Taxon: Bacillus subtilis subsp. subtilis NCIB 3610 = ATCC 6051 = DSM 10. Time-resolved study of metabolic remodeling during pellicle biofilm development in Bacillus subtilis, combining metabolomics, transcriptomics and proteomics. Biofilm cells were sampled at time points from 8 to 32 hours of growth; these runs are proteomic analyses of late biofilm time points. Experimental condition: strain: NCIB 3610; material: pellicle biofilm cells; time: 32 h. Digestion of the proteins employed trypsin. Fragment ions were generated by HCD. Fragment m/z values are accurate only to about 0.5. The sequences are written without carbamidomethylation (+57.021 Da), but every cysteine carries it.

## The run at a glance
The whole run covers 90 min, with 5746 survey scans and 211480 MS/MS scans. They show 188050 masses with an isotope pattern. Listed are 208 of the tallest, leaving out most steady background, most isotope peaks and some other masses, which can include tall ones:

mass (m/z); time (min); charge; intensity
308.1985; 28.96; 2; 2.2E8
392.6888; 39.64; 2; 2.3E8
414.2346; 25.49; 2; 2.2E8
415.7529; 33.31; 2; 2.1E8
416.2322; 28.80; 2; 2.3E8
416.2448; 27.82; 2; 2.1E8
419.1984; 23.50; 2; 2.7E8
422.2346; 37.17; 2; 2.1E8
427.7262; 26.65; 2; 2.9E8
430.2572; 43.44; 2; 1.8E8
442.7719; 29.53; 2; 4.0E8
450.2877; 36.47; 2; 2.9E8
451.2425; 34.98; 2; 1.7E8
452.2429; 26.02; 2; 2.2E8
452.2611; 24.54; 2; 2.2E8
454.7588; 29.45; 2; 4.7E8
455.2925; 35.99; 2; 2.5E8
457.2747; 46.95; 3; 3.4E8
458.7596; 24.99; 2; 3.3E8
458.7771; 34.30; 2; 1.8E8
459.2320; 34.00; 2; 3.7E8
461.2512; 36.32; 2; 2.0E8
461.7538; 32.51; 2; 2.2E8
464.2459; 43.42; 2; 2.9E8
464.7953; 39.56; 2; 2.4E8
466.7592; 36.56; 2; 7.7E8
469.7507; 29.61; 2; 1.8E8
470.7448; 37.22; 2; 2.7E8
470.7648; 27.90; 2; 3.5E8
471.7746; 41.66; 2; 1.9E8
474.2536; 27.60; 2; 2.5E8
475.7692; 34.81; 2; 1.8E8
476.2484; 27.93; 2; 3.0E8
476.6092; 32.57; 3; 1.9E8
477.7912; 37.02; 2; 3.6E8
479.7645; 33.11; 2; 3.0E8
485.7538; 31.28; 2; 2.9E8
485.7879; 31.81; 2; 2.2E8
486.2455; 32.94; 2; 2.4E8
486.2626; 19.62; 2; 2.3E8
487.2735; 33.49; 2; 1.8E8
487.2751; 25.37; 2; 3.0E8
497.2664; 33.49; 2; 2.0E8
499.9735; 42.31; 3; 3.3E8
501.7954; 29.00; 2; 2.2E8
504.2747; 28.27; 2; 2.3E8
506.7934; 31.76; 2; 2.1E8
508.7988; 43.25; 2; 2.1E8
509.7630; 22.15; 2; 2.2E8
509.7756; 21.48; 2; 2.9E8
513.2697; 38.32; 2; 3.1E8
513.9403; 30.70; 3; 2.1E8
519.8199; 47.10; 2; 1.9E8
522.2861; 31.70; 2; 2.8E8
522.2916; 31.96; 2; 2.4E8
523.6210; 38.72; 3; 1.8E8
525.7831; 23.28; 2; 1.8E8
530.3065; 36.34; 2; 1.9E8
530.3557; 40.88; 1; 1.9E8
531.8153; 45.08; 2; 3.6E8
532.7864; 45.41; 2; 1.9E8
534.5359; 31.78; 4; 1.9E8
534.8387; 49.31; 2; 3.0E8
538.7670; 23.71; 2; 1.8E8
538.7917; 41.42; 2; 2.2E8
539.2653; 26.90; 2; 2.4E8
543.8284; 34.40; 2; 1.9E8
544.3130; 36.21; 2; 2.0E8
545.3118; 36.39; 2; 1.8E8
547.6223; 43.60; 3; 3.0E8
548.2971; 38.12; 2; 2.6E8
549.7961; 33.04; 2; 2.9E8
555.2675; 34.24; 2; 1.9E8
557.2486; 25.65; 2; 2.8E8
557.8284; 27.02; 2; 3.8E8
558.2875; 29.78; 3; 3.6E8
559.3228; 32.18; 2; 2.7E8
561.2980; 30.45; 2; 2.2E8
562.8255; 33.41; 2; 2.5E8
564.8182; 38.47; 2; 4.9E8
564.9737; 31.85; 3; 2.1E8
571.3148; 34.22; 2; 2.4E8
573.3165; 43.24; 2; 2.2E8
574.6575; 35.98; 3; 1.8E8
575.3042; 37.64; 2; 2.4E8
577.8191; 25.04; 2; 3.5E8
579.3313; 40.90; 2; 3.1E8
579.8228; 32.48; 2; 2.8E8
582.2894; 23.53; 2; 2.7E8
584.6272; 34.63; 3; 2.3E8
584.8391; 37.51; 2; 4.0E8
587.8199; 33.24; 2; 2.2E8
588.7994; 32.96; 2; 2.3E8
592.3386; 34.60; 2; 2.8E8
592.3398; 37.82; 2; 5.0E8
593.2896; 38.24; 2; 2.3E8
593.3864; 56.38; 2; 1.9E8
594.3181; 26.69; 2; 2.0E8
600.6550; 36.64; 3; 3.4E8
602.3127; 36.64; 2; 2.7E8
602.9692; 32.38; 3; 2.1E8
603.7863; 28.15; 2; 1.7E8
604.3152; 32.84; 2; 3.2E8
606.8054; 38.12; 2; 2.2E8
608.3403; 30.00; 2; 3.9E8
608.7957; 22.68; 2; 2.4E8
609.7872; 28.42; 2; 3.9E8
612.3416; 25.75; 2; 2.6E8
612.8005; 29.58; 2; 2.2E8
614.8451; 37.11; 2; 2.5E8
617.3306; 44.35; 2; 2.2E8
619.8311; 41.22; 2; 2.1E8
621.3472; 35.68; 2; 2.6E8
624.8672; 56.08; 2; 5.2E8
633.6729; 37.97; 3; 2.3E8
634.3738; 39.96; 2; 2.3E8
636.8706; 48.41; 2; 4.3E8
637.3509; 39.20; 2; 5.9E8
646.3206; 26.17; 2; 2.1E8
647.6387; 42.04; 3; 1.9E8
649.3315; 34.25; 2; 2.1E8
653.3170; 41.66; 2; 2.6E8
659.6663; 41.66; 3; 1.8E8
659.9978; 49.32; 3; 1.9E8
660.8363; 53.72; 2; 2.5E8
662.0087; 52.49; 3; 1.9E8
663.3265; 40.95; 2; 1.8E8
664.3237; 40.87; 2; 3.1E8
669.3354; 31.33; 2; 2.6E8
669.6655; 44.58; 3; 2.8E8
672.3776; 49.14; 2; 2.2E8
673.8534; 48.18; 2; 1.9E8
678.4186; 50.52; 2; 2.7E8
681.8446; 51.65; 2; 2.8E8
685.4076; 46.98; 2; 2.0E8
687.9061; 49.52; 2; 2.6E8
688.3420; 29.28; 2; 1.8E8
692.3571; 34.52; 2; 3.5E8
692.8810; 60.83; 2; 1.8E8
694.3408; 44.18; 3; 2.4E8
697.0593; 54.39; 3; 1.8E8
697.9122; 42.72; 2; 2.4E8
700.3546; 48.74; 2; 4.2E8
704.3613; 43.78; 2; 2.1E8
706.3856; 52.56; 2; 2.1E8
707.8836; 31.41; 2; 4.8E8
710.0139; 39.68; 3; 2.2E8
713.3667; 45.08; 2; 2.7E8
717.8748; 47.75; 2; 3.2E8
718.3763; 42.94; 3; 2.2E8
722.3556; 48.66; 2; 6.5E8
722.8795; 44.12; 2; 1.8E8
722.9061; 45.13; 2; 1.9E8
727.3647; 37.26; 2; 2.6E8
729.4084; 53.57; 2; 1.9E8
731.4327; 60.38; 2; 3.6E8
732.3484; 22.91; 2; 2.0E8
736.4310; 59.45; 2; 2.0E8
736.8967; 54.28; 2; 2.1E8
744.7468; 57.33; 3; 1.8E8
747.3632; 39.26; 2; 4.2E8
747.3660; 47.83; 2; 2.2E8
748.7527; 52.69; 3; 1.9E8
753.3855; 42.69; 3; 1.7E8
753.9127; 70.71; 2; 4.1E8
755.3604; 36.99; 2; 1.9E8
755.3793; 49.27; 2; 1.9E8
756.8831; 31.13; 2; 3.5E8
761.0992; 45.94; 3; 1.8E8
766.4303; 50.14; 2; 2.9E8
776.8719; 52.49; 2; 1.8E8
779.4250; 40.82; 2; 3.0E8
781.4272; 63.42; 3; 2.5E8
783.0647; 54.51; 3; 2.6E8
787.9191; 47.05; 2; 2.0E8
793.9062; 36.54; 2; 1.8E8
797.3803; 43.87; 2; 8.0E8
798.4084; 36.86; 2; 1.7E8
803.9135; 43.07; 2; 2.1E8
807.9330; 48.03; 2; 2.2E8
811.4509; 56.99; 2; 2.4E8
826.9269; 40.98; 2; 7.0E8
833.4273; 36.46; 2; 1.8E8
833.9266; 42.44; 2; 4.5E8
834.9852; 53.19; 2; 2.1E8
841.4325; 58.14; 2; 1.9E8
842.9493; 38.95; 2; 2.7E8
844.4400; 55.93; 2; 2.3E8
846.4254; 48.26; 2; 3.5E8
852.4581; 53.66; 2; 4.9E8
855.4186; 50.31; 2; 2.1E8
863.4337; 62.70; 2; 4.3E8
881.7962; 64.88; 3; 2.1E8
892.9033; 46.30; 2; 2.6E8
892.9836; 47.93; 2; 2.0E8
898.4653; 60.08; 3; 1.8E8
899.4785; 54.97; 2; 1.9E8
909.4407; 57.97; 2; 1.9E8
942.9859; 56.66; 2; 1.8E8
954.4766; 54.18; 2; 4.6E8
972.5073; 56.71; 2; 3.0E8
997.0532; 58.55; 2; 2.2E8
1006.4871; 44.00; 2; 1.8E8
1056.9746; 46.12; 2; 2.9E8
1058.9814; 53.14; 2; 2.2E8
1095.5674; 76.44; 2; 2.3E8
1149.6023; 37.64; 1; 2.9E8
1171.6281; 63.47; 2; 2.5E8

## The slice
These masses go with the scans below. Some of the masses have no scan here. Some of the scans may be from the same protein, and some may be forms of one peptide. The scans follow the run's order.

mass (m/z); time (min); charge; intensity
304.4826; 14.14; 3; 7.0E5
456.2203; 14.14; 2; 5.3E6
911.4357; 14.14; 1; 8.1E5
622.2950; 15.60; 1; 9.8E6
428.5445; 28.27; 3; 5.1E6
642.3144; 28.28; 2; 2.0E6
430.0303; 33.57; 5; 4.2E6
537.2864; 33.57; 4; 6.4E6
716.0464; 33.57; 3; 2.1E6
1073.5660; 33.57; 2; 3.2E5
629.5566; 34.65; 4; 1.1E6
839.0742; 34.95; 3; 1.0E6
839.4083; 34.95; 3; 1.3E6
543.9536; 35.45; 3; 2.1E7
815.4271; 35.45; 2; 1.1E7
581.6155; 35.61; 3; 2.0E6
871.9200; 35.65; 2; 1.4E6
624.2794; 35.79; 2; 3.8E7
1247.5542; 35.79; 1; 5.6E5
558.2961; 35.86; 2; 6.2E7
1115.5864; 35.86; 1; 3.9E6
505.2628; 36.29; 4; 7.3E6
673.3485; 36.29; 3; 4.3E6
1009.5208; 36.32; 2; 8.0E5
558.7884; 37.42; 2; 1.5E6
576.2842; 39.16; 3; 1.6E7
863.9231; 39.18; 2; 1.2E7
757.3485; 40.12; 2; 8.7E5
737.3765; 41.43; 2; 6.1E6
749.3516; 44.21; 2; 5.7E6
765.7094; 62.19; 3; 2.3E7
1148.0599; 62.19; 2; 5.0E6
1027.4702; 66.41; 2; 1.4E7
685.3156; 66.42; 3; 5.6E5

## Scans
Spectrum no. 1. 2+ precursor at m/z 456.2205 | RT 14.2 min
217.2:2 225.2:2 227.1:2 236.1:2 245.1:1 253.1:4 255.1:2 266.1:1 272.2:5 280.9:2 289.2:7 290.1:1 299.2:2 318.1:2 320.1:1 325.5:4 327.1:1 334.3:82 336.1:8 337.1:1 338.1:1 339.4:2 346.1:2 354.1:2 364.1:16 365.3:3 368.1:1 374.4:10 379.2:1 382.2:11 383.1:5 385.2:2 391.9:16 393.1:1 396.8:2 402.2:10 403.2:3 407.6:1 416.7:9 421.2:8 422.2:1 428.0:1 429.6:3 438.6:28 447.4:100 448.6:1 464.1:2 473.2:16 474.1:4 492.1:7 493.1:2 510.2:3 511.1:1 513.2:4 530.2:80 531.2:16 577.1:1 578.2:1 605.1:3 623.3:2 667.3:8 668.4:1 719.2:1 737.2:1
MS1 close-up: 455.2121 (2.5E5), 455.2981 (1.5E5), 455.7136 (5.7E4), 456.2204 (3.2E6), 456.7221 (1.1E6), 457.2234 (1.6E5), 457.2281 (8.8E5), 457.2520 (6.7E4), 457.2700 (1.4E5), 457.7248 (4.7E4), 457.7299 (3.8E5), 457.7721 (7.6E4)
Labelled peaks: y2 +NR at 289.2, y3 +I at 402.2, y4 +A at 473.2, y5 +G at 530.2, y6 +H at 667.3, y6 2+ at 334.3, y7 2+ +D at 391.9, b3 +EDH at 382.2, b5 +GA at 510.2, y2-NH3 at 272.2, y5-NH3 at 513.2, b2-H2O at 227.1, b3-H2O at 364.1, b4-H2O at 421.2, b5-H2O at 492.1, prec-H2O 2+ at 447.4, b3-H2O isotope at 365.3, y3 isotope at 403.2, b4-H2O isotope at 422.2, y4 isotope at 474.1, b5-H2O isotope at 493.1, y5 isotope at 531.2, y6 isotope at 668.4
Putative IDs:
  EDHGAINR: very high

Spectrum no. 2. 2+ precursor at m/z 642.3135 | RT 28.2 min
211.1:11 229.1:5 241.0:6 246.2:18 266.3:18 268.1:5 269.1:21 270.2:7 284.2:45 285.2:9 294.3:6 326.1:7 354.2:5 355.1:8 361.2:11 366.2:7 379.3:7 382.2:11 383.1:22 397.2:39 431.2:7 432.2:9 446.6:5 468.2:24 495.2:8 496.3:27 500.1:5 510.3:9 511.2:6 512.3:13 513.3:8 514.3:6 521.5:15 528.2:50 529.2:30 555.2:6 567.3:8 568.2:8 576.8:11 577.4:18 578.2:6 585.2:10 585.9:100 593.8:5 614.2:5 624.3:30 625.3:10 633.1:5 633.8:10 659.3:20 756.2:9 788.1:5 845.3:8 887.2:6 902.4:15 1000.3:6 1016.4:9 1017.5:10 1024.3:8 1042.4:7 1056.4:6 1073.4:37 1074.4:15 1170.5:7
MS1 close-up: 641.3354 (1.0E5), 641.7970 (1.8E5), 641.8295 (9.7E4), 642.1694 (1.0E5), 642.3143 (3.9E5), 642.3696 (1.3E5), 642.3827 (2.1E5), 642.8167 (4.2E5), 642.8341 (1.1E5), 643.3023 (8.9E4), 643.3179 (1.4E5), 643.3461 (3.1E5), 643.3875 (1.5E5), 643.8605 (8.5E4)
Labelled peaks: y2 +HK at 284.2, y3 +F at 431.2, y4 +P at 528.2, y5 +M at 659.3, y7 +GE at 845.3, y8 +G at 902.4, y9 +N at 1016.4, y10 +G at 1073.4, y11 +P at 1170.5, y11 2+ at 585.9, b2 +IP at 211.1, b3 +G at 268.1, b4 +N at 382.2, b6 +GG at 496.3, b7 +E at 625.3, b10 +MPF at 1000.3, y4-H2O at 510.3, y10-NH3 at 1056.4, y11-H2O 2+ at 576.8, a4 at 354.2, y10 isotope at 1074.4
Putative IDs:
  IPGNGGEMPFHK: very high

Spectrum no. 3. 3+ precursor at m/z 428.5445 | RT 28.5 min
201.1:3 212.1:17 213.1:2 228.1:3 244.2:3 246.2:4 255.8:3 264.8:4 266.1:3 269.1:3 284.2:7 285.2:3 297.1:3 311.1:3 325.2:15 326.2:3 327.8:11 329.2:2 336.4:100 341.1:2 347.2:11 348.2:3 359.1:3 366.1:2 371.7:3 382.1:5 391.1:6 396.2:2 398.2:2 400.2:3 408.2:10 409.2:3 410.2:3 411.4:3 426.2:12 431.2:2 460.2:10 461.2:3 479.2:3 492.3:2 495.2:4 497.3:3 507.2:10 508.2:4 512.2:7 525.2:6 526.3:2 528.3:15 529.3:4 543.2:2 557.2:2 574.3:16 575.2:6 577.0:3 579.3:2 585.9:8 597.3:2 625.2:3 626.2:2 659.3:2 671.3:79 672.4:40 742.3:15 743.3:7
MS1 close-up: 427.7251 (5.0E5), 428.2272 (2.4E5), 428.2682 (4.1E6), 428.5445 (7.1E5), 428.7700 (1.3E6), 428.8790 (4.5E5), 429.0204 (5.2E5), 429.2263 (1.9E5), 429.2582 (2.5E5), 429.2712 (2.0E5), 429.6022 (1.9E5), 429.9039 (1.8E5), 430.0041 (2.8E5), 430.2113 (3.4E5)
Same neutral mass as scan 2, at another charge and at about the same time. Recurring here: scan 2's b4, b7, y2, y3, y4, y5 and y11 2+.
Labelled peaks: y2 +HK at 284.2, y3 +F at 431.2, y4 +P at 528.3, y5 +M at 659.3, y11 2+ at 585.9, b4 at 382.1, b7 +GGE at 625.2, y4 isotope at 529.3
Putative IDs:
  IPGNGGEMPFHK: high

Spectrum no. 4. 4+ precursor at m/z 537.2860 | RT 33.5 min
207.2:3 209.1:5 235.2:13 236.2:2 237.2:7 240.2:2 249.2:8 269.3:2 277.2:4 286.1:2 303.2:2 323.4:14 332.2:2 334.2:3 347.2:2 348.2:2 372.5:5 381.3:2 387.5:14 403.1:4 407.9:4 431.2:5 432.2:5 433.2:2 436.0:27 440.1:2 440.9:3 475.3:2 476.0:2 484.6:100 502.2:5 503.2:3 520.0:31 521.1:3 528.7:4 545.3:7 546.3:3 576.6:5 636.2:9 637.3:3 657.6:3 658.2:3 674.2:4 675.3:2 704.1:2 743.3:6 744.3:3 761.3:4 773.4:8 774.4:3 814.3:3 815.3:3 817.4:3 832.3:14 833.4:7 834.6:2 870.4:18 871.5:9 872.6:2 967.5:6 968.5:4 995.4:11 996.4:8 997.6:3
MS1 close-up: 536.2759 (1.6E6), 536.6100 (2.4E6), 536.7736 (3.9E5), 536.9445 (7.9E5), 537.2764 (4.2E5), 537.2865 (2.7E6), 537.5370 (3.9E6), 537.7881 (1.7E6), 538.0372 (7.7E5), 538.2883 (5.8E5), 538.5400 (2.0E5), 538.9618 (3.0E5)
Labelled peaks: y3 +GAR at 303.2, y4 +H at 440.1, y6 +VP at 636.2, y7 +H at 773.4, y7 2+ at 387.5, y8 +P at 870.4, y8 2+ at 436.0, y9 +P at 967.5, y9 2+ at 484.6, y10 2+ +A at 520.0, b4 at 432.2, b5 +L at 545.3, b6 +E at 674.2, b7 +S at 761.3, b8 +A at 832.3, b9 +Y at 995.4, y3-NH3 at 286.1, b7-H2O at 743.3, b5 isotope at 546.3, y6 isotope at 637.3, b6 isotope at 675.3, y7 isotope at 774.4, b8 isotope at 833.4, y8 isotope at 871.5, y9 isotope at 968.5, b9 isotope at 996.4
Putative IDs:
  KMTALESAYIAPPHVPHGAR: very high

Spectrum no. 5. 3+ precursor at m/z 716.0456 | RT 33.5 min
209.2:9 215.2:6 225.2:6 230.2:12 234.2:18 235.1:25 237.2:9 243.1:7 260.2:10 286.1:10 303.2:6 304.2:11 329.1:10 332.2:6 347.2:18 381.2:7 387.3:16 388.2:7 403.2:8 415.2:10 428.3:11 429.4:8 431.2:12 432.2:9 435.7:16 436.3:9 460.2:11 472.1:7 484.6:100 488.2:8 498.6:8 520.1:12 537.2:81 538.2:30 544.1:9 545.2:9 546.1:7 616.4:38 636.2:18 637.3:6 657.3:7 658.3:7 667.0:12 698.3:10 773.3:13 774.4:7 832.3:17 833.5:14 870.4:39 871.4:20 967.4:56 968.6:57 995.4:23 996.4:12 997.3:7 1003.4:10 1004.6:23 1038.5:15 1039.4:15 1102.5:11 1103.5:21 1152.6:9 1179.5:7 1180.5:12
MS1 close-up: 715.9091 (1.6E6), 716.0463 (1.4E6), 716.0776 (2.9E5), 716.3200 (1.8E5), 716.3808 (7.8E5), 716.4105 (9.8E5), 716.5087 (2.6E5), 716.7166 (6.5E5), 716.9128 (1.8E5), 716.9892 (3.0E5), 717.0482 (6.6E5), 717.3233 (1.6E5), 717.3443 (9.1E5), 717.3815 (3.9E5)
Same neutral mass as scan 4, at another charge and at about the same time. Shared peaks include that scan's y3, y6, y7, y7 2+, y8, y8 2+, y9 and y9 2+.
Labelled peaks: y3 +GAR at 303.2, y5 +PH at 537.2, y6 +V at 636.2, y7 +H at 773.3, y7 2+ at 387.3, y8 +P at 870.4, y8 2+ at 435.7, y9 +P at 967.4, y9 2+ at 484.6, y10 +A at 1038.5, b5 at 545.2, b7 2+ +ES at 381.2, b8 +A at 832.3, b9 +Y at 995.4, b11 +IA at 1179.5, b2-NH3 at 243.1, b4-NH3 at 415.2, y5 isotope at 538.2, y6 isotope at 637.3, y7 isotope at 774.4, y8 isotope at 871.4, b9 isotope at 996.4
Putative IDs:
  KMTALESAYIAPPHVPHGAR: very high

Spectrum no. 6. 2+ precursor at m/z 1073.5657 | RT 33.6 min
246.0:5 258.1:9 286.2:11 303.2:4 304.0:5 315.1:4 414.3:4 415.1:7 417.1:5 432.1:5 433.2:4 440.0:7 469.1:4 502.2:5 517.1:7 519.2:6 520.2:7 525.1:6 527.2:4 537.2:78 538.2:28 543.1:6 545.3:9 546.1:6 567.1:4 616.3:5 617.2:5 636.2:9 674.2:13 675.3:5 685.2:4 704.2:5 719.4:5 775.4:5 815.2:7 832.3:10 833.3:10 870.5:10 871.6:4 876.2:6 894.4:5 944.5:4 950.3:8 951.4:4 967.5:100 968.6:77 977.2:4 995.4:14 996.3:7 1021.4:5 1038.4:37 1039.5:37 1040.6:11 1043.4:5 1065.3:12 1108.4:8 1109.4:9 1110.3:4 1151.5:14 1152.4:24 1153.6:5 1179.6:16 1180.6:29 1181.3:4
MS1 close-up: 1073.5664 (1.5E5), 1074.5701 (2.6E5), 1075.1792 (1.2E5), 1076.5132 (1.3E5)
Same neutral mass as scan 5, at another charge and at about the same time. Shared peaks include that scan's b9, b11, y3, y5, y6, y8, y9 and y10.
Labelled peaks: y2 +AR at 246.0, y3 +G at 303.2, y4 +H at 440.0, y5 +P at 537.2, y6 +V at 636.2, y8 +PH at 870.5, y9 +P at 967.5, y10 +A at 1038.4, y11 +I at 1151.5, b4 at 432.1, b5 +L at 545.3, b6 +E at 674.2, b8 +SA at 832.3, b9 +Y at 995.4, b10 +I at 1108.4, b11 +A at 1179.6, y3-NH3 at 286.2, y5-H2O at 519.2, y10-NH3 at 1021.4, b4-H2O at 414.3, b4-NH3 at 415.1, b5-H2O at 527.2, b8-NH3 at 815.2, a5 at 517.1, prec-NH3 2+ at 1065.3, y5 isotope at 538.2, b6 isotope at 675.3, y8 isotope at 871.6, y9 isotope at 968.6, b9 isotope at 996.3
Putative IDs:
  KMTALESAYIAPPHVPHGAR: very high

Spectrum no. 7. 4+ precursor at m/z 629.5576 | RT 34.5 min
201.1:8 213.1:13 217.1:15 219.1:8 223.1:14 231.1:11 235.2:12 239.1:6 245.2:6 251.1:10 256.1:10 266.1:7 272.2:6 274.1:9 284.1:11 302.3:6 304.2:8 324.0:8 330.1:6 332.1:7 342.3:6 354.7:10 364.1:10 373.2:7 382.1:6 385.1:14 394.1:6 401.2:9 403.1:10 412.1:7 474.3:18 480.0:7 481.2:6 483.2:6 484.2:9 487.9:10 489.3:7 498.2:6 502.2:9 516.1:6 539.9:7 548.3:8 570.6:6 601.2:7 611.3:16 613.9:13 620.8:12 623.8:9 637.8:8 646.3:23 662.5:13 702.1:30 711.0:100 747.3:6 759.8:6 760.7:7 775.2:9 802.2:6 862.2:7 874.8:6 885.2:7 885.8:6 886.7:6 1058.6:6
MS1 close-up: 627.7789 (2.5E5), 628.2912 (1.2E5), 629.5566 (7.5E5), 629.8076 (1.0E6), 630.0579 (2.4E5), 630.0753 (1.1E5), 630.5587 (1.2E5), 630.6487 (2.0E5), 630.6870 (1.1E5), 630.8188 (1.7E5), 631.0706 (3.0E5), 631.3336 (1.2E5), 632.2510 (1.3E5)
Labelled peaks: y2 +HK at 284.1, y3 +Q at 412.1, y5 +PH at 646.3, y6 +E at 775.2, y10 2+ at 613.9, y11 2+ +P at 662.5, y12 2+ +P at 711.0, b3 +GDT at 274.1, b4 +E at 403.1, b5 +V at 502.2, b10 2+ at 548.3, y2-H2O at 266.1, b3-H2O at 256.1, b4-H2O at 385.1, b5-H2O at 484.2, b19 3+ or y12-H2O 2+ at 702.1
Putative IDs:
  GDTEVLMSYVPPHTNVEPHQHK: very high

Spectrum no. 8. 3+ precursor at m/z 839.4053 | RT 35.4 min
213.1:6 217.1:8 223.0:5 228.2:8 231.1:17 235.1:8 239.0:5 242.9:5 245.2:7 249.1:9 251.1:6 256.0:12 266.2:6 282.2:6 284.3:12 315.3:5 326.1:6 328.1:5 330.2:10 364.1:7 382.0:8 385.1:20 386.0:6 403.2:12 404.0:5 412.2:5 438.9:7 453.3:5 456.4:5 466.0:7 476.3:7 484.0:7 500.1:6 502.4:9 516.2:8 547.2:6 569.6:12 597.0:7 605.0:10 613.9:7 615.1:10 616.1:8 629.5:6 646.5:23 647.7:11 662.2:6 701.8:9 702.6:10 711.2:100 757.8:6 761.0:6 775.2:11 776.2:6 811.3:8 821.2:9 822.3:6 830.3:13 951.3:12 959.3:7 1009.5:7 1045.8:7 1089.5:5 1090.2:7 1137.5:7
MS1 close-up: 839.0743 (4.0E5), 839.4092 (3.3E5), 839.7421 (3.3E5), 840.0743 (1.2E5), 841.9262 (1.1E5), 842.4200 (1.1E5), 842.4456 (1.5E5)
Labelled peaks: y2 +HK at 284.3, y3 +Q at 412.2, y5 +PH at 646.5, y9 at 1089.5, y12 2+ +PPH at 711.2, y16 2+ at 951.3, b4 at 403.2, b5 +V at 502.4, b6 +L at 615.1, b11 2+ at 597.0, b3-H2O at 256.0, b4-H2O at 385.1, b4-H2O isotope at 386.0
Putative IDs:
  GDTEVLMSYVPPHTNVEPHQHK isolated at M+1: low
  GDTEVLMSYVPPHTN(+0.98)VEPHQHK: very low
A deamidated peptide is hard to tell from a heavier isotope of the unmodified one.

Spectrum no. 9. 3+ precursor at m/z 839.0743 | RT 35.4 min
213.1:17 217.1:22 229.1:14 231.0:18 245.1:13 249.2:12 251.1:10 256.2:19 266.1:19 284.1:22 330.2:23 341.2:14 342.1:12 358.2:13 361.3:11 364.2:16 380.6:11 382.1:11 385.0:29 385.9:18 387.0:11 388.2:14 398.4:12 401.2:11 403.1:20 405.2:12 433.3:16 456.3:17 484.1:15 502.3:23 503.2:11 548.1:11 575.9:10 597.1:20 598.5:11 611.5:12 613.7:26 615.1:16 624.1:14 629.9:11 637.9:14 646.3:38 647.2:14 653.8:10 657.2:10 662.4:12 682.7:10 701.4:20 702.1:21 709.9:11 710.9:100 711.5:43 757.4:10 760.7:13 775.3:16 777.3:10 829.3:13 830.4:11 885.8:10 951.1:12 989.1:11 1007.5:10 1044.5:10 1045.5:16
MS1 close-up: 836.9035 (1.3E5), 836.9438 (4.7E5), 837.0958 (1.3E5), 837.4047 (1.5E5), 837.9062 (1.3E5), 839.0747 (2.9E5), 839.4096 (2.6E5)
The same neutral mass as scan 7, in a different charge state. Shared peaks include that scan's b4, b5, y2, y5, y6, y10 2+, y11 2+ and y12 2+.
Labelled peaks: y2 +HK at 284.1, y5 +PHQ at 646.3, y6 +E at 775.3, y10 2+ at 613.7, y11 2+ +P at 662.4, y12 2+ +P at 710.9, y16 2+ at 951.1, y17 2+ +L at 1007.5, b4 at 403.1, b5 +V at 502.3, y2-H2O at 266.1, y5 isotope at 647.2
Putative IDs:
  GDTEVLMSYVPPHTNVEPHQHK: very high

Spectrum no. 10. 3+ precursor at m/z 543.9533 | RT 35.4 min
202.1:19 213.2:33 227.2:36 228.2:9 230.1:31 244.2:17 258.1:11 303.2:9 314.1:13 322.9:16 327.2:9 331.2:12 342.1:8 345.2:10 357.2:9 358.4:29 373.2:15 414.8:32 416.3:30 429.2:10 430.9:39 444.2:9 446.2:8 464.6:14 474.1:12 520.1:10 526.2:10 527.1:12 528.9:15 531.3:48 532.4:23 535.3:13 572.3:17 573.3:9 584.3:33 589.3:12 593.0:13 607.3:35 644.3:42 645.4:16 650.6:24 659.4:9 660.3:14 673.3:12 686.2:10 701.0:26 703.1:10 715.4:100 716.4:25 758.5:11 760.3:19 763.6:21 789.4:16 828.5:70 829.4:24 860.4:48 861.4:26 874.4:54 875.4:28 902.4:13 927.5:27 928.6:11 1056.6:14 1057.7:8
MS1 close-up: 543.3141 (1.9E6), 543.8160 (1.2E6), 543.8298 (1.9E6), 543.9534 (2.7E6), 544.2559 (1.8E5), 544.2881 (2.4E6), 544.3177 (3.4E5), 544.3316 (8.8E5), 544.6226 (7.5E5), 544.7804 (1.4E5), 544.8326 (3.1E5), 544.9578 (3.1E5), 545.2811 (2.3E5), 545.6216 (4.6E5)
Labelled peaks: y2 +KR at 303.2, y3 +I at 416.3, y4 +D at 531.3, y5 +I at 644.3, y5 2+ at 322.9, y6 +A at 715.4, y6 2+ at 358.4, y7 +I at 828.5, y7 2+ at 414.8, y8 +V at 927.5, y8 2+ at 464.6, y9 +E at 1056.6, y9 2+ at 528.9, y10 2+ +Q at 593.0, y11 2+ +D at 650.6, y12 2+ +T at 701.0, y13 2+ +D at 758.5, b2 +ND at 230.1, b3 +T at 331.2, b4 +D at 446.2, b6 +QE at 703.1, b6-NH3 at 686.2, y4 isotope at 532.4, y5 isotope at 645.4, y6 isotope at 716.4, y7 isotope at 829.4, y8 isotope at 928.6, y9 isotope at 1057.7
Putative IDs:
  NDTDQEVIAIDIKR: very high

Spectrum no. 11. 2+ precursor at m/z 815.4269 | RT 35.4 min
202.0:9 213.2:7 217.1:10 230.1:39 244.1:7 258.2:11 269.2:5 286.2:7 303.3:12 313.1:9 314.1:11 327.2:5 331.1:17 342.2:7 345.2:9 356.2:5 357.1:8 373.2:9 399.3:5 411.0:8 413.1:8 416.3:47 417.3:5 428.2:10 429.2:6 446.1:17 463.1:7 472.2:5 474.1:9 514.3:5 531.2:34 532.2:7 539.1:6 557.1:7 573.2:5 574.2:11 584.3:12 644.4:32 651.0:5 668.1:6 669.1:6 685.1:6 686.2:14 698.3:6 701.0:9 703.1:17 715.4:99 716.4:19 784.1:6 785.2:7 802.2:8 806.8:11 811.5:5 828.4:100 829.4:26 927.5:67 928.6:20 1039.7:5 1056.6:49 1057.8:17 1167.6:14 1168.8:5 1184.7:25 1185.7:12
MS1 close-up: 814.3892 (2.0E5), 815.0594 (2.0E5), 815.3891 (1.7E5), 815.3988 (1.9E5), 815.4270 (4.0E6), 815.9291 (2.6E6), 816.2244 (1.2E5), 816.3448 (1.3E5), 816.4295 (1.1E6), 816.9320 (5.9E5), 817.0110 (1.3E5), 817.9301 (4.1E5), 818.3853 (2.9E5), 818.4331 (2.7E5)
Same neutral mass as scan 10, at another charge and at about the same time. Shared peaks include scan 10's y3, y4, y5, y6, y7, y8, y9 and y12 2+.
Labelled peaks: y2 +KR at 303.3, y3 +I at 416.3, y4 +D at 531.2, y5 +I at 644.4, y6 +A at 715.4, y7 +I at 828.4, y8 +V at 927.5, y9 +E at 1056.6, y10 +Q at 1184.7, y12 2+ +TD at 701.0, b2 +ND at 230.1, b3 +T at 331.1, b4 +D at 446.1, b5 +Q at 574.2, b6 +E at 703.1, b7 +V at 802.2, y2-NH3 at 286.2, y3-NH3 at 399.3, y4-NH3 at 514.3, y6-NH3 at 698.3, y7-NH3 at 811.5, y10-NH3 at 1167.6, b2-NH3 at 213.2, b3-H2O at 313.1, b3-NH3 at 314.1, b4-H2O at 428.2, b5-NH3 at 557.1, b6-H2O at 685.1, b6-NH3 at 686.2, b7-NH3 at 785.2, a2 at 202.0, y3 isotope at 417.3, y4 isotope at 532.2, y6 isotope at 716.4, y7 isotope at 829.4, y8 isotope at 928.6, y10-NH3 isotope at 1168.8, y10 isotope at 1185.7
Putative IDs:
  NDTDQEVIAIDIKR: very high

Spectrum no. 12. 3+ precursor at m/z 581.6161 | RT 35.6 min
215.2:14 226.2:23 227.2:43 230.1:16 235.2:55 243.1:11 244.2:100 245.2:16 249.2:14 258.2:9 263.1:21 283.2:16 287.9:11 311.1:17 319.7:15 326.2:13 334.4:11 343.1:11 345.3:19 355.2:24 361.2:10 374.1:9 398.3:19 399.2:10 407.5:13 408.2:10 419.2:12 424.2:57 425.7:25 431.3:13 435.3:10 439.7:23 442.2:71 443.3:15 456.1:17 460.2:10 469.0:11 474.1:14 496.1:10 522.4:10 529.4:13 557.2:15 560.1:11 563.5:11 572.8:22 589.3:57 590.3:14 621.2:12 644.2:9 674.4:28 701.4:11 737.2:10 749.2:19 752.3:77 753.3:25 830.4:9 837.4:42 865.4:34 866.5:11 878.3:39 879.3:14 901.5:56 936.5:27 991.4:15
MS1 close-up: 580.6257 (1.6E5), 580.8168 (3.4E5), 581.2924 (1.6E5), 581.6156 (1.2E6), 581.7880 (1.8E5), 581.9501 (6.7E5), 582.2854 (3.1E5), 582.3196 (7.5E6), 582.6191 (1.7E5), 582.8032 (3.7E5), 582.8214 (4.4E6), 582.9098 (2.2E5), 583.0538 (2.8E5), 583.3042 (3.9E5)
Labelled peaks: y2 +PK at 244.2, y3 +T at 345.3, y4 +P at 442.2, y5 +F at 589.3, y6 +Y at 752.3, y7 +L at 865.4, b2 +TK at 230.1, b4 +ED at 474.1, b5 +M(+15.99) at 621.2, b5 2+ at 311.1, b6 +Q at 749.2, b7 +E at 878.3, b7 2+ at 439.7, b8 +L at 991.4, y4-H2O or y7-H2O 2+ at 424.2, y4 isotope at 443.3, y5 isotope at 590.3, y6 isotope at 753.3, y7 isotope at 866.5, b7 isotope at 879.3
Putative IDs:
  TKEDM(+15.99)QELYFPTPK: very high

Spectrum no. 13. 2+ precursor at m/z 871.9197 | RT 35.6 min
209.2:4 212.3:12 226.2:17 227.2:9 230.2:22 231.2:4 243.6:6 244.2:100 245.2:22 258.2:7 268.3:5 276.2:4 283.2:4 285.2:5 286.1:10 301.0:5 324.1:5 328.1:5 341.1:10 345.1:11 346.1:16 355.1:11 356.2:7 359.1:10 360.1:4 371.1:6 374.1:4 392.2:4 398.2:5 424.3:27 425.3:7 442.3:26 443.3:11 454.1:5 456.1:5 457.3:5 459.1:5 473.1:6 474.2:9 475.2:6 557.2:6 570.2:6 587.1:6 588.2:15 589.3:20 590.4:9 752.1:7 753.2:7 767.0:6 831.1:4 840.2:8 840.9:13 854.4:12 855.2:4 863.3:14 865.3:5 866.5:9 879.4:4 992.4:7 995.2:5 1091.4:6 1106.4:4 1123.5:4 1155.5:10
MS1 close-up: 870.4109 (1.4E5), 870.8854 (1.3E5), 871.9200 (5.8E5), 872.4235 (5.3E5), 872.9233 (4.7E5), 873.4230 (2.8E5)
Same neutral mass as scan 12, in a different charge state and at about the same time. The peaks in common include scan 12's b2, b4, y2, y3, y4 and y5.
Labelled peaks: y2 +PK at 244.2, y3 +T at 345.1, y4 +P at 442.3, y5 +F at 589.3, b2 +TK at 230.2, b3 +E at 359.1, b4 +D at 474.2, y2-H2O at 226.2, b3-H2O at 341.1, b4-H2O at 456.1, y4-H2O or y7-H2O 2+ at 424.3, y5 isotope at 590.4
Putative IDs:
  TKEDM(+15.99)QELYFPTPK: very high

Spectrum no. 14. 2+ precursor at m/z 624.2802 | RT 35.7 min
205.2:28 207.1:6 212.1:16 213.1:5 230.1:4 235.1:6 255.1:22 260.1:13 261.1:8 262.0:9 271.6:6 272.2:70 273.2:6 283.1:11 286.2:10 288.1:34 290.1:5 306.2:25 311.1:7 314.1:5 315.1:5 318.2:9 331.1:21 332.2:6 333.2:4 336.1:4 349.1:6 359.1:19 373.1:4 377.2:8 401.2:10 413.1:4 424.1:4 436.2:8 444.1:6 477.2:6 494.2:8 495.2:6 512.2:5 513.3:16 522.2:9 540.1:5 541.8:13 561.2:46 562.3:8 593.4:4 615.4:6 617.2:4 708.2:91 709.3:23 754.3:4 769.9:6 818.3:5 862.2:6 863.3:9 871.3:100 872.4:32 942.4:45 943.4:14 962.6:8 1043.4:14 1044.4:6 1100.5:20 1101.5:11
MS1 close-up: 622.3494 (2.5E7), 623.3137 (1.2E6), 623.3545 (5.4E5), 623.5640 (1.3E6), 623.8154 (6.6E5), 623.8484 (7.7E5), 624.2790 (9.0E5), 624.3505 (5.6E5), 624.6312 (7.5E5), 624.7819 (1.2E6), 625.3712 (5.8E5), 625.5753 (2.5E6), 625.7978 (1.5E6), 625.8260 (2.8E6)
Labelled peaks: y2 +PR at 272.2, y3 +E at 401.2, y4 +C at 561.2, y5 +F at 708.2, y6 +Y at 871.3, y6 2+ at 436.2, y7 +A at 942.4, y8 +T at 1043.4, y9 +G at 1100.5, b2 +FG at 205.2, b3 +T at 306.2, b4 +A at 377.2, y2-NH3 at 255.1, y8-H2O 2+ at 513.3, y9-H2O 2+ at 541.8, b3-H2O at 288.1, b4-H2O at 359.1, a4 at 349.1, b5-H2O or y8 2+ at 522.2, prec-H2O 2+ at 615.4, y4 isotope at 562.3, y5 isotope at 709.3, y6 isotope at 872.4, y7 isotope at 943.4, y8 isotope at 1044.4, y9 isotope at 1101.5
Putative IDs:
  FGTAYFCEPR: very high

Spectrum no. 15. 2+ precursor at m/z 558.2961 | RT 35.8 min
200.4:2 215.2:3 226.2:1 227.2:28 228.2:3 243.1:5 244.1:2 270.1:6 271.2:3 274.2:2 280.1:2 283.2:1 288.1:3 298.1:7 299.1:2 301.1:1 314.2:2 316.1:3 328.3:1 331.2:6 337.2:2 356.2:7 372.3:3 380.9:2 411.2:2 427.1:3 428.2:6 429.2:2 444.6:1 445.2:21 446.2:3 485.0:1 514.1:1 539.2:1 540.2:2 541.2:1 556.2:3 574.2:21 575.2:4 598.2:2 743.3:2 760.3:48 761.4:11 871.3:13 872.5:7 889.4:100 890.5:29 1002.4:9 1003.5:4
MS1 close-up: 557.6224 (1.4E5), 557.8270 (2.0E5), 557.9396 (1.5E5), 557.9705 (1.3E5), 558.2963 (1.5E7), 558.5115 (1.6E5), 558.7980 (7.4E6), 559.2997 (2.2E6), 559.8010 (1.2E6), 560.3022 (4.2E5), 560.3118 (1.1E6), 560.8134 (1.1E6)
Labelled peaks: y2 +VR at 274.2, y3 +G at 331.2, y4 +N at 445.2, y5 +E at 574.2, y6 +W at 760.3, y7 +E at 889.4, y8 +I at 1002.4, b2 +LI at 227.2, b3 +E at 356.2, y4-H2O at 427.1, y4-NH3 at 428.2, y5-H2O at 556.2, y6-NH3 at 743.3, y7-H2O at 871.3, y4-NH3 isotope at 429.2, y4 isotope at 446.2, y5 isotope at 575.2, y6 isotope at 761.4, y7-H2O isotope at 872.5, y7 isotope at 890.5, y8 isotope at 1003.5
Putative IDs:
  LIEWENGVR: very high

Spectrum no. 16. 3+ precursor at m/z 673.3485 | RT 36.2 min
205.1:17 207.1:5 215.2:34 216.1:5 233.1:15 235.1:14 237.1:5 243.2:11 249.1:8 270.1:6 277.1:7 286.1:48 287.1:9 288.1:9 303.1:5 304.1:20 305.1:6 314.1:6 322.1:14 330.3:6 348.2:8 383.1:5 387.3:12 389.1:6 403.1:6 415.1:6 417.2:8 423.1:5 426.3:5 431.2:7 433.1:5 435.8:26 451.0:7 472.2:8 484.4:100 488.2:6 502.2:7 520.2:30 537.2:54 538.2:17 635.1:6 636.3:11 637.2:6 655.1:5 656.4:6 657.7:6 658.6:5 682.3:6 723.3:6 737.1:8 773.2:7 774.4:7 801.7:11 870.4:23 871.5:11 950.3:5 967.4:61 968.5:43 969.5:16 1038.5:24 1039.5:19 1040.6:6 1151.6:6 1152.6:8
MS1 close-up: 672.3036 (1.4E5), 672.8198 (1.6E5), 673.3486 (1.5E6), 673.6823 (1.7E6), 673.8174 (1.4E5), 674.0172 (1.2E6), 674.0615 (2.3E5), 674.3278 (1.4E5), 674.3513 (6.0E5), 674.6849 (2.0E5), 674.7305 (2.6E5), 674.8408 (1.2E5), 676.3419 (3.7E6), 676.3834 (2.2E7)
Relative to scan 4, this peptide measures about 128.09 Da lighter. Shared peaks include scan 4's y3, y6, y7, y7 2+, y8, y8 2+, y9 and y9 2+. Moved by the same mass: that scan's b4 to 304.1 (b3 here), b5 to 417.2 (b4 here).
Labelled peaks: y3 +GAR at 303.1, y5 +PH at 537.2, y6 +V at 636.3, y7 +H at 773.2, y7 2+ at 387.3, y8 +P at 870.4, y8 2+ at 435.8, y9 +P at 967.4, y9 2+ at 484.4, y10 +A at 1038.5, y11 +I at 1151.6, y15 2+ at 801.7, b2 +MT at 233.1, b3 +A at 304.1, b4 +L at 417.2, a2 at 205.1, a4 at 389.1, y3-NH3 or b3-H2O at 286.1, y10 2+ or y5-NH3 at 520.2, y5 isotope at 538.2, y6 isotope at 637.2, y8 isotope at 871.5, y9 isotope at 968.5, y10 isotope at 1039.5
Putative IDs:
  MTALESAYIAPPHVPHGAR: very high

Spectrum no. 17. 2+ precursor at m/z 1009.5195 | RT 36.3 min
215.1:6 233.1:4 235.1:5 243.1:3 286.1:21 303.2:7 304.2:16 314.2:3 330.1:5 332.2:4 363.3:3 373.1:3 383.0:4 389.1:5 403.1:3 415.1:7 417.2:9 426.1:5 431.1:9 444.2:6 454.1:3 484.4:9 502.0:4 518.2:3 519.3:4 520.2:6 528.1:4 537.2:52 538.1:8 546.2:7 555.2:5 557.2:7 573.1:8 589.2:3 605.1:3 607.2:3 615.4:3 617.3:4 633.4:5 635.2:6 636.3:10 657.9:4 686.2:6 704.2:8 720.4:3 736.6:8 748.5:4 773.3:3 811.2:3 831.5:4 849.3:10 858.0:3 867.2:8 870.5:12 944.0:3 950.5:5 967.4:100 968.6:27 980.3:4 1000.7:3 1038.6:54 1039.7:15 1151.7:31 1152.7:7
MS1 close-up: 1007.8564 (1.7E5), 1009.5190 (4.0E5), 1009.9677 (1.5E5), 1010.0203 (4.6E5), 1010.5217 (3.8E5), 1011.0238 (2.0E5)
The same neutral mass as scan 16, at another charge and at about the same time. The peaks in common include that scan's y5, y6, y7, y8, y9, y9 2+, y10 and y11.
Labelled peaks: y3 +GAR at 303.2, y5 +PH at 537.2, y6 +V at 636.3, y7 +H at 773.3, y8 +P at 870.5, y9 +P at 967.4, y9 2+ at 484.4, y10 +A at 1038.6, y11 +I at 1151.7, b2 +MT at 233.1, b3 +A at 304.2, b4 +L at 417.2, b5 +E at 546.2, b6 +S at 633.4, b7 +A at 704.2, b9 +YI at 980.3, y5-H2O at 519.3, y9-NH3 at 950.5, b2-H2O at 215.1, b5-H2O at 528.1, b6-H2O at 615.4, b7-H2O at 686.2, b8-H2O at 849.3, a5 at 518.2, b3-H2O or y3-NH3 at 286.1, y5 isotope at 538.1, y9 isotope at 968.6, y10 isotope at 1039.7, y11 isotope at 1152.7
Putative IDs:
  MTALESAYIAPPHVPHGAR: very high

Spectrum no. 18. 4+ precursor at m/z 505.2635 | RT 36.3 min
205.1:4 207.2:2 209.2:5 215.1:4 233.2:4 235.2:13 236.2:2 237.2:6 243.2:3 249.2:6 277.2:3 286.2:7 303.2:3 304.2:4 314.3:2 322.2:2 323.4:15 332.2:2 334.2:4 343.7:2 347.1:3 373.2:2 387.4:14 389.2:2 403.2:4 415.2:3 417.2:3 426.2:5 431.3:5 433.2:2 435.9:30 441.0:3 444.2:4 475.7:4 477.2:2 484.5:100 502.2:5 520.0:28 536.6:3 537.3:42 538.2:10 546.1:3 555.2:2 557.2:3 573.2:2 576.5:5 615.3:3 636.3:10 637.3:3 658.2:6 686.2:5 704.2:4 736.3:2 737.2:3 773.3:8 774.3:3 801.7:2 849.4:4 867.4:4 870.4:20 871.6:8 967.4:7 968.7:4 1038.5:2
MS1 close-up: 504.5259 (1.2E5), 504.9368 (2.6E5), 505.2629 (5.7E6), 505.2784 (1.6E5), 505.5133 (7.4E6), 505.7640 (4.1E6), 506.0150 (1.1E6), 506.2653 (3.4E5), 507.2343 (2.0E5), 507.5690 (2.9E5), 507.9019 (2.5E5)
The same neutral mass as scan 17, at another charge and at about the same time. Shared peaks include scan 17's y3, y5, y6, y7, y8, y9, y9 2+ and y10.
Labelled peaks: y3 +GAR at 303.2, y5 +PH at 537.3, y6 +V at 636.3, y7 +H at 773.3, y7 2+ at 387.4, y8 +P at 870.4, y8 2+ at 435.9, y9 +P at 967.4, y9 2+ at 484.5, y9 3+ at 323.4, y10 +A at 1038.5, y10 2+ at 520.0, b3 +MTA at 304.2, b4 +L at 417.2, b5 +E at 546.1, b7 +SA at 704.2, b8 +Y at 867.4, b7-H2O at 686.2, a2 at 205.1, y5 isotope at 538.2, y6 isotope at 637.3, y7 isotope at 774.3, y8 isotope at 871.6
Putative IDs:
  MTALESAYIAPPHVPHGAR: very high

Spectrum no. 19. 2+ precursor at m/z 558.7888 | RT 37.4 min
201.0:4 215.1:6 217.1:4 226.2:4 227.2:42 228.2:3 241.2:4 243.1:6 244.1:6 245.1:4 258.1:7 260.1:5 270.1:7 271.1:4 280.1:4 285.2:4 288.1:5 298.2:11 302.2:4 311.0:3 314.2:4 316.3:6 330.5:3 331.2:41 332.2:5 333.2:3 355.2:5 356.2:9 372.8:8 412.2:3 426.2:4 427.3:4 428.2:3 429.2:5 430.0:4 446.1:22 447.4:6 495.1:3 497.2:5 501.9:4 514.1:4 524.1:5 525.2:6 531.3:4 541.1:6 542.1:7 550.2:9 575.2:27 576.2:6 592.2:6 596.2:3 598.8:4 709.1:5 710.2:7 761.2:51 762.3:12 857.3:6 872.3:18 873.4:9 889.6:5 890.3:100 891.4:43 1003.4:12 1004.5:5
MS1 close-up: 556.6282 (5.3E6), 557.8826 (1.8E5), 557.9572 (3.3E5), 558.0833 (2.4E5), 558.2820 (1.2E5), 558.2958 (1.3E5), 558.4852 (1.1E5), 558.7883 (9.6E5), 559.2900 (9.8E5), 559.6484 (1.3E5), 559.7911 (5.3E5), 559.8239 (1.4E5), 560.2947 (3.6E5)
Against scan 15, the neutral mass is about 0.99 Da heavier. The peaks in common include scan 15's b2, b3 and y3.
Labelled peaks: y3 +GVR at 331.2, y4 +N(+0.98) at 446.1, y5 +E at 575.2, y5 2+ at 288.1, y6 +W at 761.2, y7 +E at 890.3, y8 +I at 1003.4, b2 +LI at 227.2, b3 +E at 356.2, y4-NH3 at 429.2, y7-H2O at 872.3, b4-H2O at 524.1, y5 isotope at 576.2, y6 isotope at 762.3, y7-H2O isotope at 873.4, y7 isotope at 891.4, y8 isotope at 1004.5
Putative IDs:
  LIEWEN(+0.98)GVR: high

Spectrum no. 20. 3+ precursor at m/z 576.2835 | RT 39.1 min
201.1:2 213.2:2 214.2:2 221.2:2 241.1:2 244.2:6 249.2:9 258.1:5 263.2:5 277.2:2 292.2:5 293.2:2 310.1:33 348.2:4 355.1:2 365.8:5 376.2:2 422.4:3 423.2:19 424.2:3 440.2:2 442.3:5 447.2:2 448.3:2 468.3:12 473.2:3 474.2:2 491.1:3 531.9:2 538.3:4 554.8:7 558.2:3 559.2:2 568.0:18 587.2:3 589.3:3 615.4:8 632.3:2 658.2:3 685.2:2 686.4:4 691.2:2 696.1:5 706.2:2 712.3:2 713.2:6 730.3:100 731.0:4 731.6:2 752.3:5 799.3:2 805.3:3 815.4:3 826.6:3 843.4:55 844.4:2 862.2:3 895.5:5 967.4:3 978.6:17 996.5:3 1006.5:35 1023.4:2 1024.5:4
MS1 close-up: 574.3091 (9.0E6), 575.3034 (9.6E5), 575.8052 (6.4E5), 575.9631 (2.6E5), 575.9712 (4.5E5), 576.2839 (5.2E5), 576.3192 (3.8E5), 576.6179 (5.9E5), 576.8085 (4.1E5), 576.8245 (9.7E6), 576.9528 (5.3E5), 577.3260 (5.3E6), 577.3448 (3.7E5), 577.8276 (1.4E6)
Against scan 13, this peptide measures about 16.00 Da lighter. Shared peaks include scan 13's y2, y4 and y5.
Labelled peaks: y2 +PK at 244.2, y4 +PT at 442.3, y5 +F at 589.3, y6 +Y at 752.3, b5-H2O at 587.2
Putative IDs:
  TKEDMQELYFPTPK: high

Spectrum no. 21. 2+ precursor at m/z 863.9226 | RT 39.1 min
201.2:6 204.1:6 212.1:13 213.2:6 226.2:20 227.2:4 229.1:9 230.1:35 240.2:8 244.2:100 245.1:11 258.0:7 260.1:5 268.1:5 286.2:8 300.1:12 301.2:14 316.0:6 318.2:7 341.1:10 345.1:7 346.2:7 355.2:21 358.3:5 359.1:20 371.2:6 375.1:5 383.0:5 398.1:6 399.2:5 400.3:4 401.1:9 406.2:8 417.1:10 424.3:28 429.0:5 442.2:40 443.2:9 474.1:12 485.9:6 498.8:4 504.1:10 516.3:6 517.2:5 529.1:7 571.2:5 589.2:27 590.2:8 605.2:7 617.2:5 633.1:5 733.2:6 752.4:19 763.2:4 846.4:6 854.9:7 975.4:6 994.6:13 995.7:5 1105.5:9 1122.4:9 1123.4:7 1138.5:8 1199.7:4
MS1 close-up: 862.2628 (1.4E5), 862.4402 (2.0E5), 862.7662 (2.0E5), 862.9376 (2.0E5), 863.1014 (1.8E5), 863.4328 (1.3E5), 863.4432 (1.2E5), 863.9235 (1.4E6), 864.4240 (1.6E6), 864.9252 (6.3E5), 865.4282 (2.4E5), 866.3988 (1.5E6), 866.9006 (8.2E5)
The same neutral mass as scan 20, at another charge and at about the same time. Shared peaks include scan 20's y2, y4, y5 and y6.
Labelled peaks: y2 +PK at 244.2, y3 +T at 345.1, y4 +P at 442.2, y5 +F at 589.2, y6 +Y at 752.4, y8 +EL at 994.6, y9 +Q at 1122.4, b2 +TK at 230.1, b3 +E at 359.1, b4 +D at 474.1, b5 +M at 605.2, b6 +Q at 733.2, b8 +EL at 975.4, b9 +Y at 1138.5, y9-NH3 at 1105.5, b2-H2O at 212.1, b3-H2O at 341.1, y4-H2O or y7-H2O 2+ at 424.3, prec-H2O 2+ at 854.9, y4 isotope at 443.2, y5 isotope at 590.2, y8 isotope at 995.7, y9 isotope at 1123.4
Putative IDs:
  TKEDMQELYFPTPK: very high

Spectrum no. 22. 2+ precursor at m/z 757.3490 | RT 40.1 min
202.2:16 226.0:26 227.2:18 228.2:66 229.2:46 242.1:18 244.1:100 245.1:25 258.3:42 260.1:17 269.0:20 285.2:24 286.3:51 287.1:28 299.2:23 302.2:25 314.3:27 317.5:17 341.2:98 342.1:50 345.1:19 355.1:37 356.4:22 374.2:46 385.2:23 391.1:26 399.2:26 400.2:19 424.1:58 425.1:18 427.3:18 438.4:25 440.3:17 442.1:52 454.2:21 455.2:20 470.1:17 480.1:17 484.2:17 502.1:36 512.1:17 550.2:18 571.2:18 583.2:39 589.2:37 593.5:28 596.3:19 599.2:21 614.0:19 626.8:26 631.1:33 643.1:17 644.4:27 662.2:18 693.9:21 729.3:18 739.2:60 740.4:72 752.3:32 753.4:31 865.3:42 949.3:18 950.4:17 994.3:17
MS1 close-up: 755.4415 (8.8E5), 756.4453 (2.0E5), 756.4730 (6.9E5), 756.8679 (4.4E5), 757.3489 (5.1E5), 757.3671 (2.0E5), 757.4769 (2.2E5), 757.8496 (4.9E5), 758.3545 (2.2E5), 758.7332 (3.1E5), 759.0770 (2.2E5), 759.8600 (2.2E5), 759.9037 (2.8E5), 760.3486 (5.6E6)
Against scan 13, this peptide measures about 229.14 Da lighter. The peaks in common include that scan's y2, y3, y4 and y5.
Labelled peaks: y2 +PK at 244.1, y3 +T at 345.1, y4 +P at 442.1, y5 +F at 589.2, y6 +Y at 752.3, y7 +L at 865.3, y8 +E at 994.3, y2-H2O at 226.0, y5-H2O at 571.2, b4-H2O at 502.1, b5-H2O at 631.1
Putative IDs:
  EDM(+15.99)QELYFPTPK: very high

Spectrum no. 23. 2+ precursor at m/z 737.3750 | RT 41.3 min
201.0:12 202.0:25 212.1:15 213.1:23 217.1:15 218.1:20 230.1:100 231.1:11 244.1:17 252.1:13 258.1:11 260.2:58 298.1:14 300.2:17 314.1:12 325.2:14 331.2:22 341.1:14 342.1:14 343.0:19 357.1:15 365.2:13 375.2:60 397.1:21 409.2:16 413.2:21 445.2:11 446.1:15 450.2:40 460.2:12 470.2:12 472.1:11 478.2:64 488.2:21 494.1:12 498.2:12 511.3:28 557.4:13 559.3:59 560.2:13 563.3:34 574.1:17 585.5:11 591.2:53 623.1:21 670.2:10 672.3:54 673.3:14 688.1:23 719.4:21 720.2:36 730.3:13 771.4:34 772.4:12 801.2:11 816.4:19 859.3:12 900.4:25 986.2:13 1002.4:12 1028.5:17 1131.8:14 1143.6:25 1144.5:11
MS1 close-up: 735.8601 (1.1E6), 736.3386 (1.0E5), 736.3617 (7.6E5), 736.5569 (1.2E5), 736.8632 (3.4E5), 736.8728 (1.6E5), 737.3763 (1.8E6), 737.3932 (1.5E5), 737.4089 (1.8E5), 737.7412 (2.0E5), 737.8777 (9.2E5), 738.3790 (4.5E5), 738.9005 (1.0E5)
Relative to scan 10, the neutral mass is about 156.10 Da lighter. Shared peaks include scan 10's b2, b3 and b4. Shifted by that mass: that scan's y3 to 260.2 (y2 here), y4 to 375.2 (y3 here), y5 to 488.2 (y4 here), y6 to 559.3 (y5 here), y7 to 672.3 (y6 here).
Labelled peaks: y2 +IK at 260.2, y3 +D at 375.2, y4 +I at 488.2, y5 +A at 559.3, y6 +I at 672.3, y7 +V at 771.4, y8 +E at 900.4, y9 +Q at 1028.5, y10 +D at 1143.6, b2 +ND at 230.1, b3 +T at 331.2, b4 +D at 446.1, b5 +Q at 574.1, y3-H2O at 357.1, y4-H2O at 470.2, b2-H2O at 212.1, b2-NH3 at 213.1, b3-NH3 at 314.1, a2 at 202.0, y5 isotope at 560.2, y6 isotope at 673.3, y7 isotope at 772.4, y10 isotope at 1144.5
Putative IDs:
  NDTDQEVIAIDIK: very high

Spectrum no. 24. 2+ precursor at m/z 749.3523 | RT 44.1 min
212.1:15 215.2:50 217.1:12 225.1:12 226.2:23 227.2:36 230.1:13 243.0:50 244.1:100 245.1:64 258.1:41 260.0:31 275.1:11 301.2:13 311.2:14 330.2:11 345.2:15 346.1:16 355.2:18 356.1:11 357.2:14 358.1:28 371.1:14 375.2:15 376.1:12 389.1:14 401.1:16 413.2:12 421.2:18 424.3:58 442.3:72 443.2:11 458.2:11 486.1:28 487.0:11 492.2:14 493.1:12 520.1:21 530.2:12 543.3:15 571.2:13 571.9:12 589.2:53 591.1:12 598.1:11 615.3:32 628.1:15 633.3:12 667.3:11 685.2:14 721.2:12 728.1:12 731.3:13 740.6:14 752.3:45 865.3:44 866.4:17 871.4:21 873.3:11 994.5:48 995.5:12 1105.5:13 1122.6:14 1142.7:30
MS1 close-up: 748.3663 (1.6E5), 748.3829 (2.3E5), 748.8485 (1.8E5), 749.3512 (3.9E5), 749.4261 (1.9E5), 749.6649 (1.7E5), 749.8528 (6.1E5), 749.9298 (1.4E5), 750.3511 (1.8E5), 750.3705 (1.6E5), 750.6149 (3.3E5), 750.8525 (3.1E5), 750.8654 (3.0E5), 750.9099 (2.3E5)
Relative to scan 22, this peptide measures about 15.99 Da lighter. The peaks in common include scan 22's y2, y3, y4, y5, y6, y7 and y8.
Labelled peaks: y2 +PK at 244.1, y3 +T at 345.2, y4 +P at 442.3, y5 +F at 589.2, y6 +Y at 752.3, y7 +L at 865.3, y8 +E at 994.5, y9 +Q at 1122.6, b3 +EDM at 376.1, b5 +QE at 633.3, y9-NH3 at 1105.5, b3-H2O at 358.1, b4-H2O at 486.1, a2 at 217.1, y4 isotope at 443.2, y7 isotope at 866.4, y8 isotope at 995.5
Putative IDs:
  EDMQELYFPTPK: very high

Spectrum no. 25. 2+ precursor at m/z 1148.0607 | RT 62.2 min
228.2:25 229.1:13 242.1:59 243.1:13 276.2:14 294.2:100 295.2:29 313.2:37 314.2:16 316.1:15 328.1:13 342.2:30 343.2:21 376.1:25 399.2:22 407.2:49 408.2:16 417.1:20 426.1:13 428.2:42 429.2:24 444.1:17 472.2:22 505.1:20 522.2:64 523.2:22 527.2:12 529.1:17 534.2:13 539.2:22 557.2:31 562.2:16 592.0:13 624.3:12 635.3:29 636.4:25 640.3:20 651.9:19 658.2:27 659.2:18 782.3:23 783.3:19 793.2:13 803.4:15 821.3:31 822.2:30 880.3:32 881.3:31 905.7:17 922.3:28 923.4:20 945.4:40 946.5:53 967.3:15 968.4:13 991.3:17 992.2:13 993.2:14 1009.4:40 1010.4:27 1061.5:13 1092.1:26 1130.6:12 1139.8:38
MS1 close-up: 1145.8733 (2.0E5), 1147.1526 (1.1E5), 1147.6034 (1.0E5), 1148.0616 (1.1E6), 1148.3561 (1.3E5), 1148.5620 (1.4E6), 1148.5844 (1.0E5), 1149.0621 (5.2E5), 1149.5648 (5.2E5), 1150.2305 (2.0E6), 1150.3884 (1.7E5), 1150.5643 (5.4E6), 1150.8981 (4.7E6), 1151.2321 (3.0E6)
Labelled peaks: y2 +FK at 294.2, y3 +I at 407.2, y4 +D at 522.2, y5 +L at 635.3, y6 +F at 782.3, y7 +Y at 945.4, b2 +LK at 242.1, b3 +A at 313.2, b4 +D at 428.2, b5 +E at 557.2, b6 +T at 658.2, b7 +Y at 821.3, b8 +T at 922.3, b9 +S at 1009.4, y2-H2O at 276.2, b5-H2O at 539.2, b6-H2O at 640.3, b7-H2O at 803.4, b9-H2O at 991.3, a5 at 529.1, a7 at 793.2, y4-NH3 or b9 2+ at 505.1, y3 isotope at 408.2, y4 isotope at 523.2, b8 isotope at 923.4, b9-H2O isotope at 992.2, b9 isotope at 1010.4
Putative IDs:
  LKADETYTSPEDYFLDIFK: very high

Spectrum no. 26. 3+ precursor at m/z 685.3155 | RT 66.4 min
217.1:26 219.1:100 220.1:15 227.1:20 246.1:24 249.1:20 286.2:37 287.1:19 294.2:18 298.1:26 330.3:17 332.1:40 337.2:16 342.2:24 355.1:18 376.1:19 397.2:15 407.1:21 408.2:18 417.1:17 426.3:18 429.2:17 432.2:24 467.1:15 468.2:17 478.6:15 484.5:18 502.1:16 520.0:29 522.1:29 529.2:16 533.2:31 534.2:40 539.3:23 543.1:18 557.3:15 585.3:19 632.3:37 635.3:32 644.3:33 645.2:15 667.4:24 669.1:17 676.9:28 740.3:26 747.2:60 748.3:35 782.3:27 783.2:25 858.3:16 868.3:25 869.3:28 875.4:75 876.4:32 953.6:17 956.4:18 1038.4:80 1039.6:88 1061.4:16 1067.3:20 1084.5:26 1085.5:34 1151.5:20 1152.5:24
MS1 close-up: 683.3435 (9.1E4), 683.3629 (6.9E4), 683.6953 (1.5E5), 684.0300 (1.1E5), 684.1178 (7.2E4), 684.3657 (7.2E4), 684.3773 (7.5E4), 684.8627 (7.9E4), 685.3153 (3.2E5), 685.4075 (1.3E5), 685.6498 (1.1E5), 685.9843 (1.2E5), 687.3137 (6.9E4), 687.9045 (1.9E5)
Relative to scan 25, the neutral mass is about 241.18 Da lighter. Shared peaks include scan 25's y2, y3, y4, y5 and y6. Moved by the same mass: scan 25's b6 to 417.1 (b4 here).
Labelled peaks: y2 +FK at 294.2, y3 +I at 407.1, y4 +D at 522.1, y5 +L at 635.3, y6 +F at 782.3, y10 2+ at 644.3, b4 at 417.1
Putative IDs:
  ADETYTSPEDYFLDIFK: high

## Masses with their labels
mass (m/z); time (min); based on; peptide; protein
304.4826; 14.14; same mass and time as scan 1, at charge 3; EDHGAINR; bacB
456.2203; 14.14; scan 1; EDHGAINR; bacB
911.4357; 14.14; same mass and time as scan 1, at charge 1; EDHGAINR; bacB
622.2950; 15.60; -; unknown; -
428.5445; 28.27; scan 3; IPGNGGEMPFHK; bacB
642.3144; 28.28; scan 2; IPGNGGEMPFHK; bacB
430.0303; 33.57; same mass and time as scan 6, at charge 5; KMTALESAYIAPPHVPHGAR; bacB
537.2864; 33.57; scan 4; KMTALESAYIAPPHVPHGAR; bacB
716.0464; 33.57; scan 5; KMTALESAYIAPPHVPHGAR; bacB
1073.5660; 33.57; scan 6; KMTALESAYIAPPHVPHGAR; bacB
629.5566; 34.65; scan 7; GDTEVLMSYVPPHTNVEPHQHK; bacB
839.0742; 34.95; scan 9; GDTEVLMSYVPPHTNVEPHQHK; bacB
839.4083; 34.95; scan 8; GDTEVLMSYVPPHTNVEPHQHK isolated at M+1 (uncertain); bacB, if the peptide is right
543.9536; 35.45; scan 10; NDTDQEVIAIDIKR; bacB
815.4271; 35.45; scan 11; NDTDQEVIAIDIKR; bacB
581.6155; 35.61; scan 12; TKEDM(+15.99)QELYFPTPK; bacB
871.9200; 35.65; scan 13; TKEDM(+15.99)QELYFPTPK; bacB
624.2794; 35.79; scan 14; FGTAYFCEPR; bacB
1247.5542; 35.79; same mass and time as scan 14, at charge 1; FGTAYFCEPR; bacB
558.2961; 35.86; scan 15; LIEWENGVR; bacB
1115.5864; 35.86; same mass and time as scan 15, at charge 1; LIEWENGVR; bacB
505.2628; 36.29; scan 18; MTALESAYIAPPHVPHGAR; bacB
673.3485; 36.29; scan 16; MTALESAYIAPPHVPHGAR; bacB
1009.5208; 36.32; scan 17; MTALESAYIAPPHVPHGAR; bacB
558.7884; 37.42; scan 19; LIEWEN(+0.98)GVR; bacB
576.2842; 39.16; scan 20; TKEDMQELYFPTPK; bacB
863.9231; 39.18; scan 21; TKEDMQELYFPTPK; bacB
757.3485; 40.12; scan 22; EDM(+15.99)QELYFPTPK; bacB
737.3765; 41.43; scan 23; NDTDQEVIAIDIK; bacB
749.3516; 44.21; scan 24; EDMQELYFPTPK; bacB
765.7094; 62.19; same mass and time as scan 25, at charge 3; LKADETYTSPEDYFLDIFK; bacB
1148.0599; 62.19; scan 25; LKADETYTSPEDYFLDIFK; bacB
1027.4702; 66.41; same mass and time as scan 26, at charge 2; ADETYTSPEDYFLDIFK; bacB
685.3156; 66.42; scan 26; ADETYTSPEDYFLDIFK; bacB

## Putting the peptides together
- Scans 1, 2, 3, 4, 5, 6, 7, 9, 10, 11, 12, 13, 14, 15, 16, 17, 18, 19, 20, 21, 22, 23, 24, 25 and 26: 13 peptides of H2HPP isomerase (bacB, P39639). These scans cover residues 3-25, 32-53, 75-127, 152-163 and 190-207 of its 235 residues. Scan 8 may belong here too.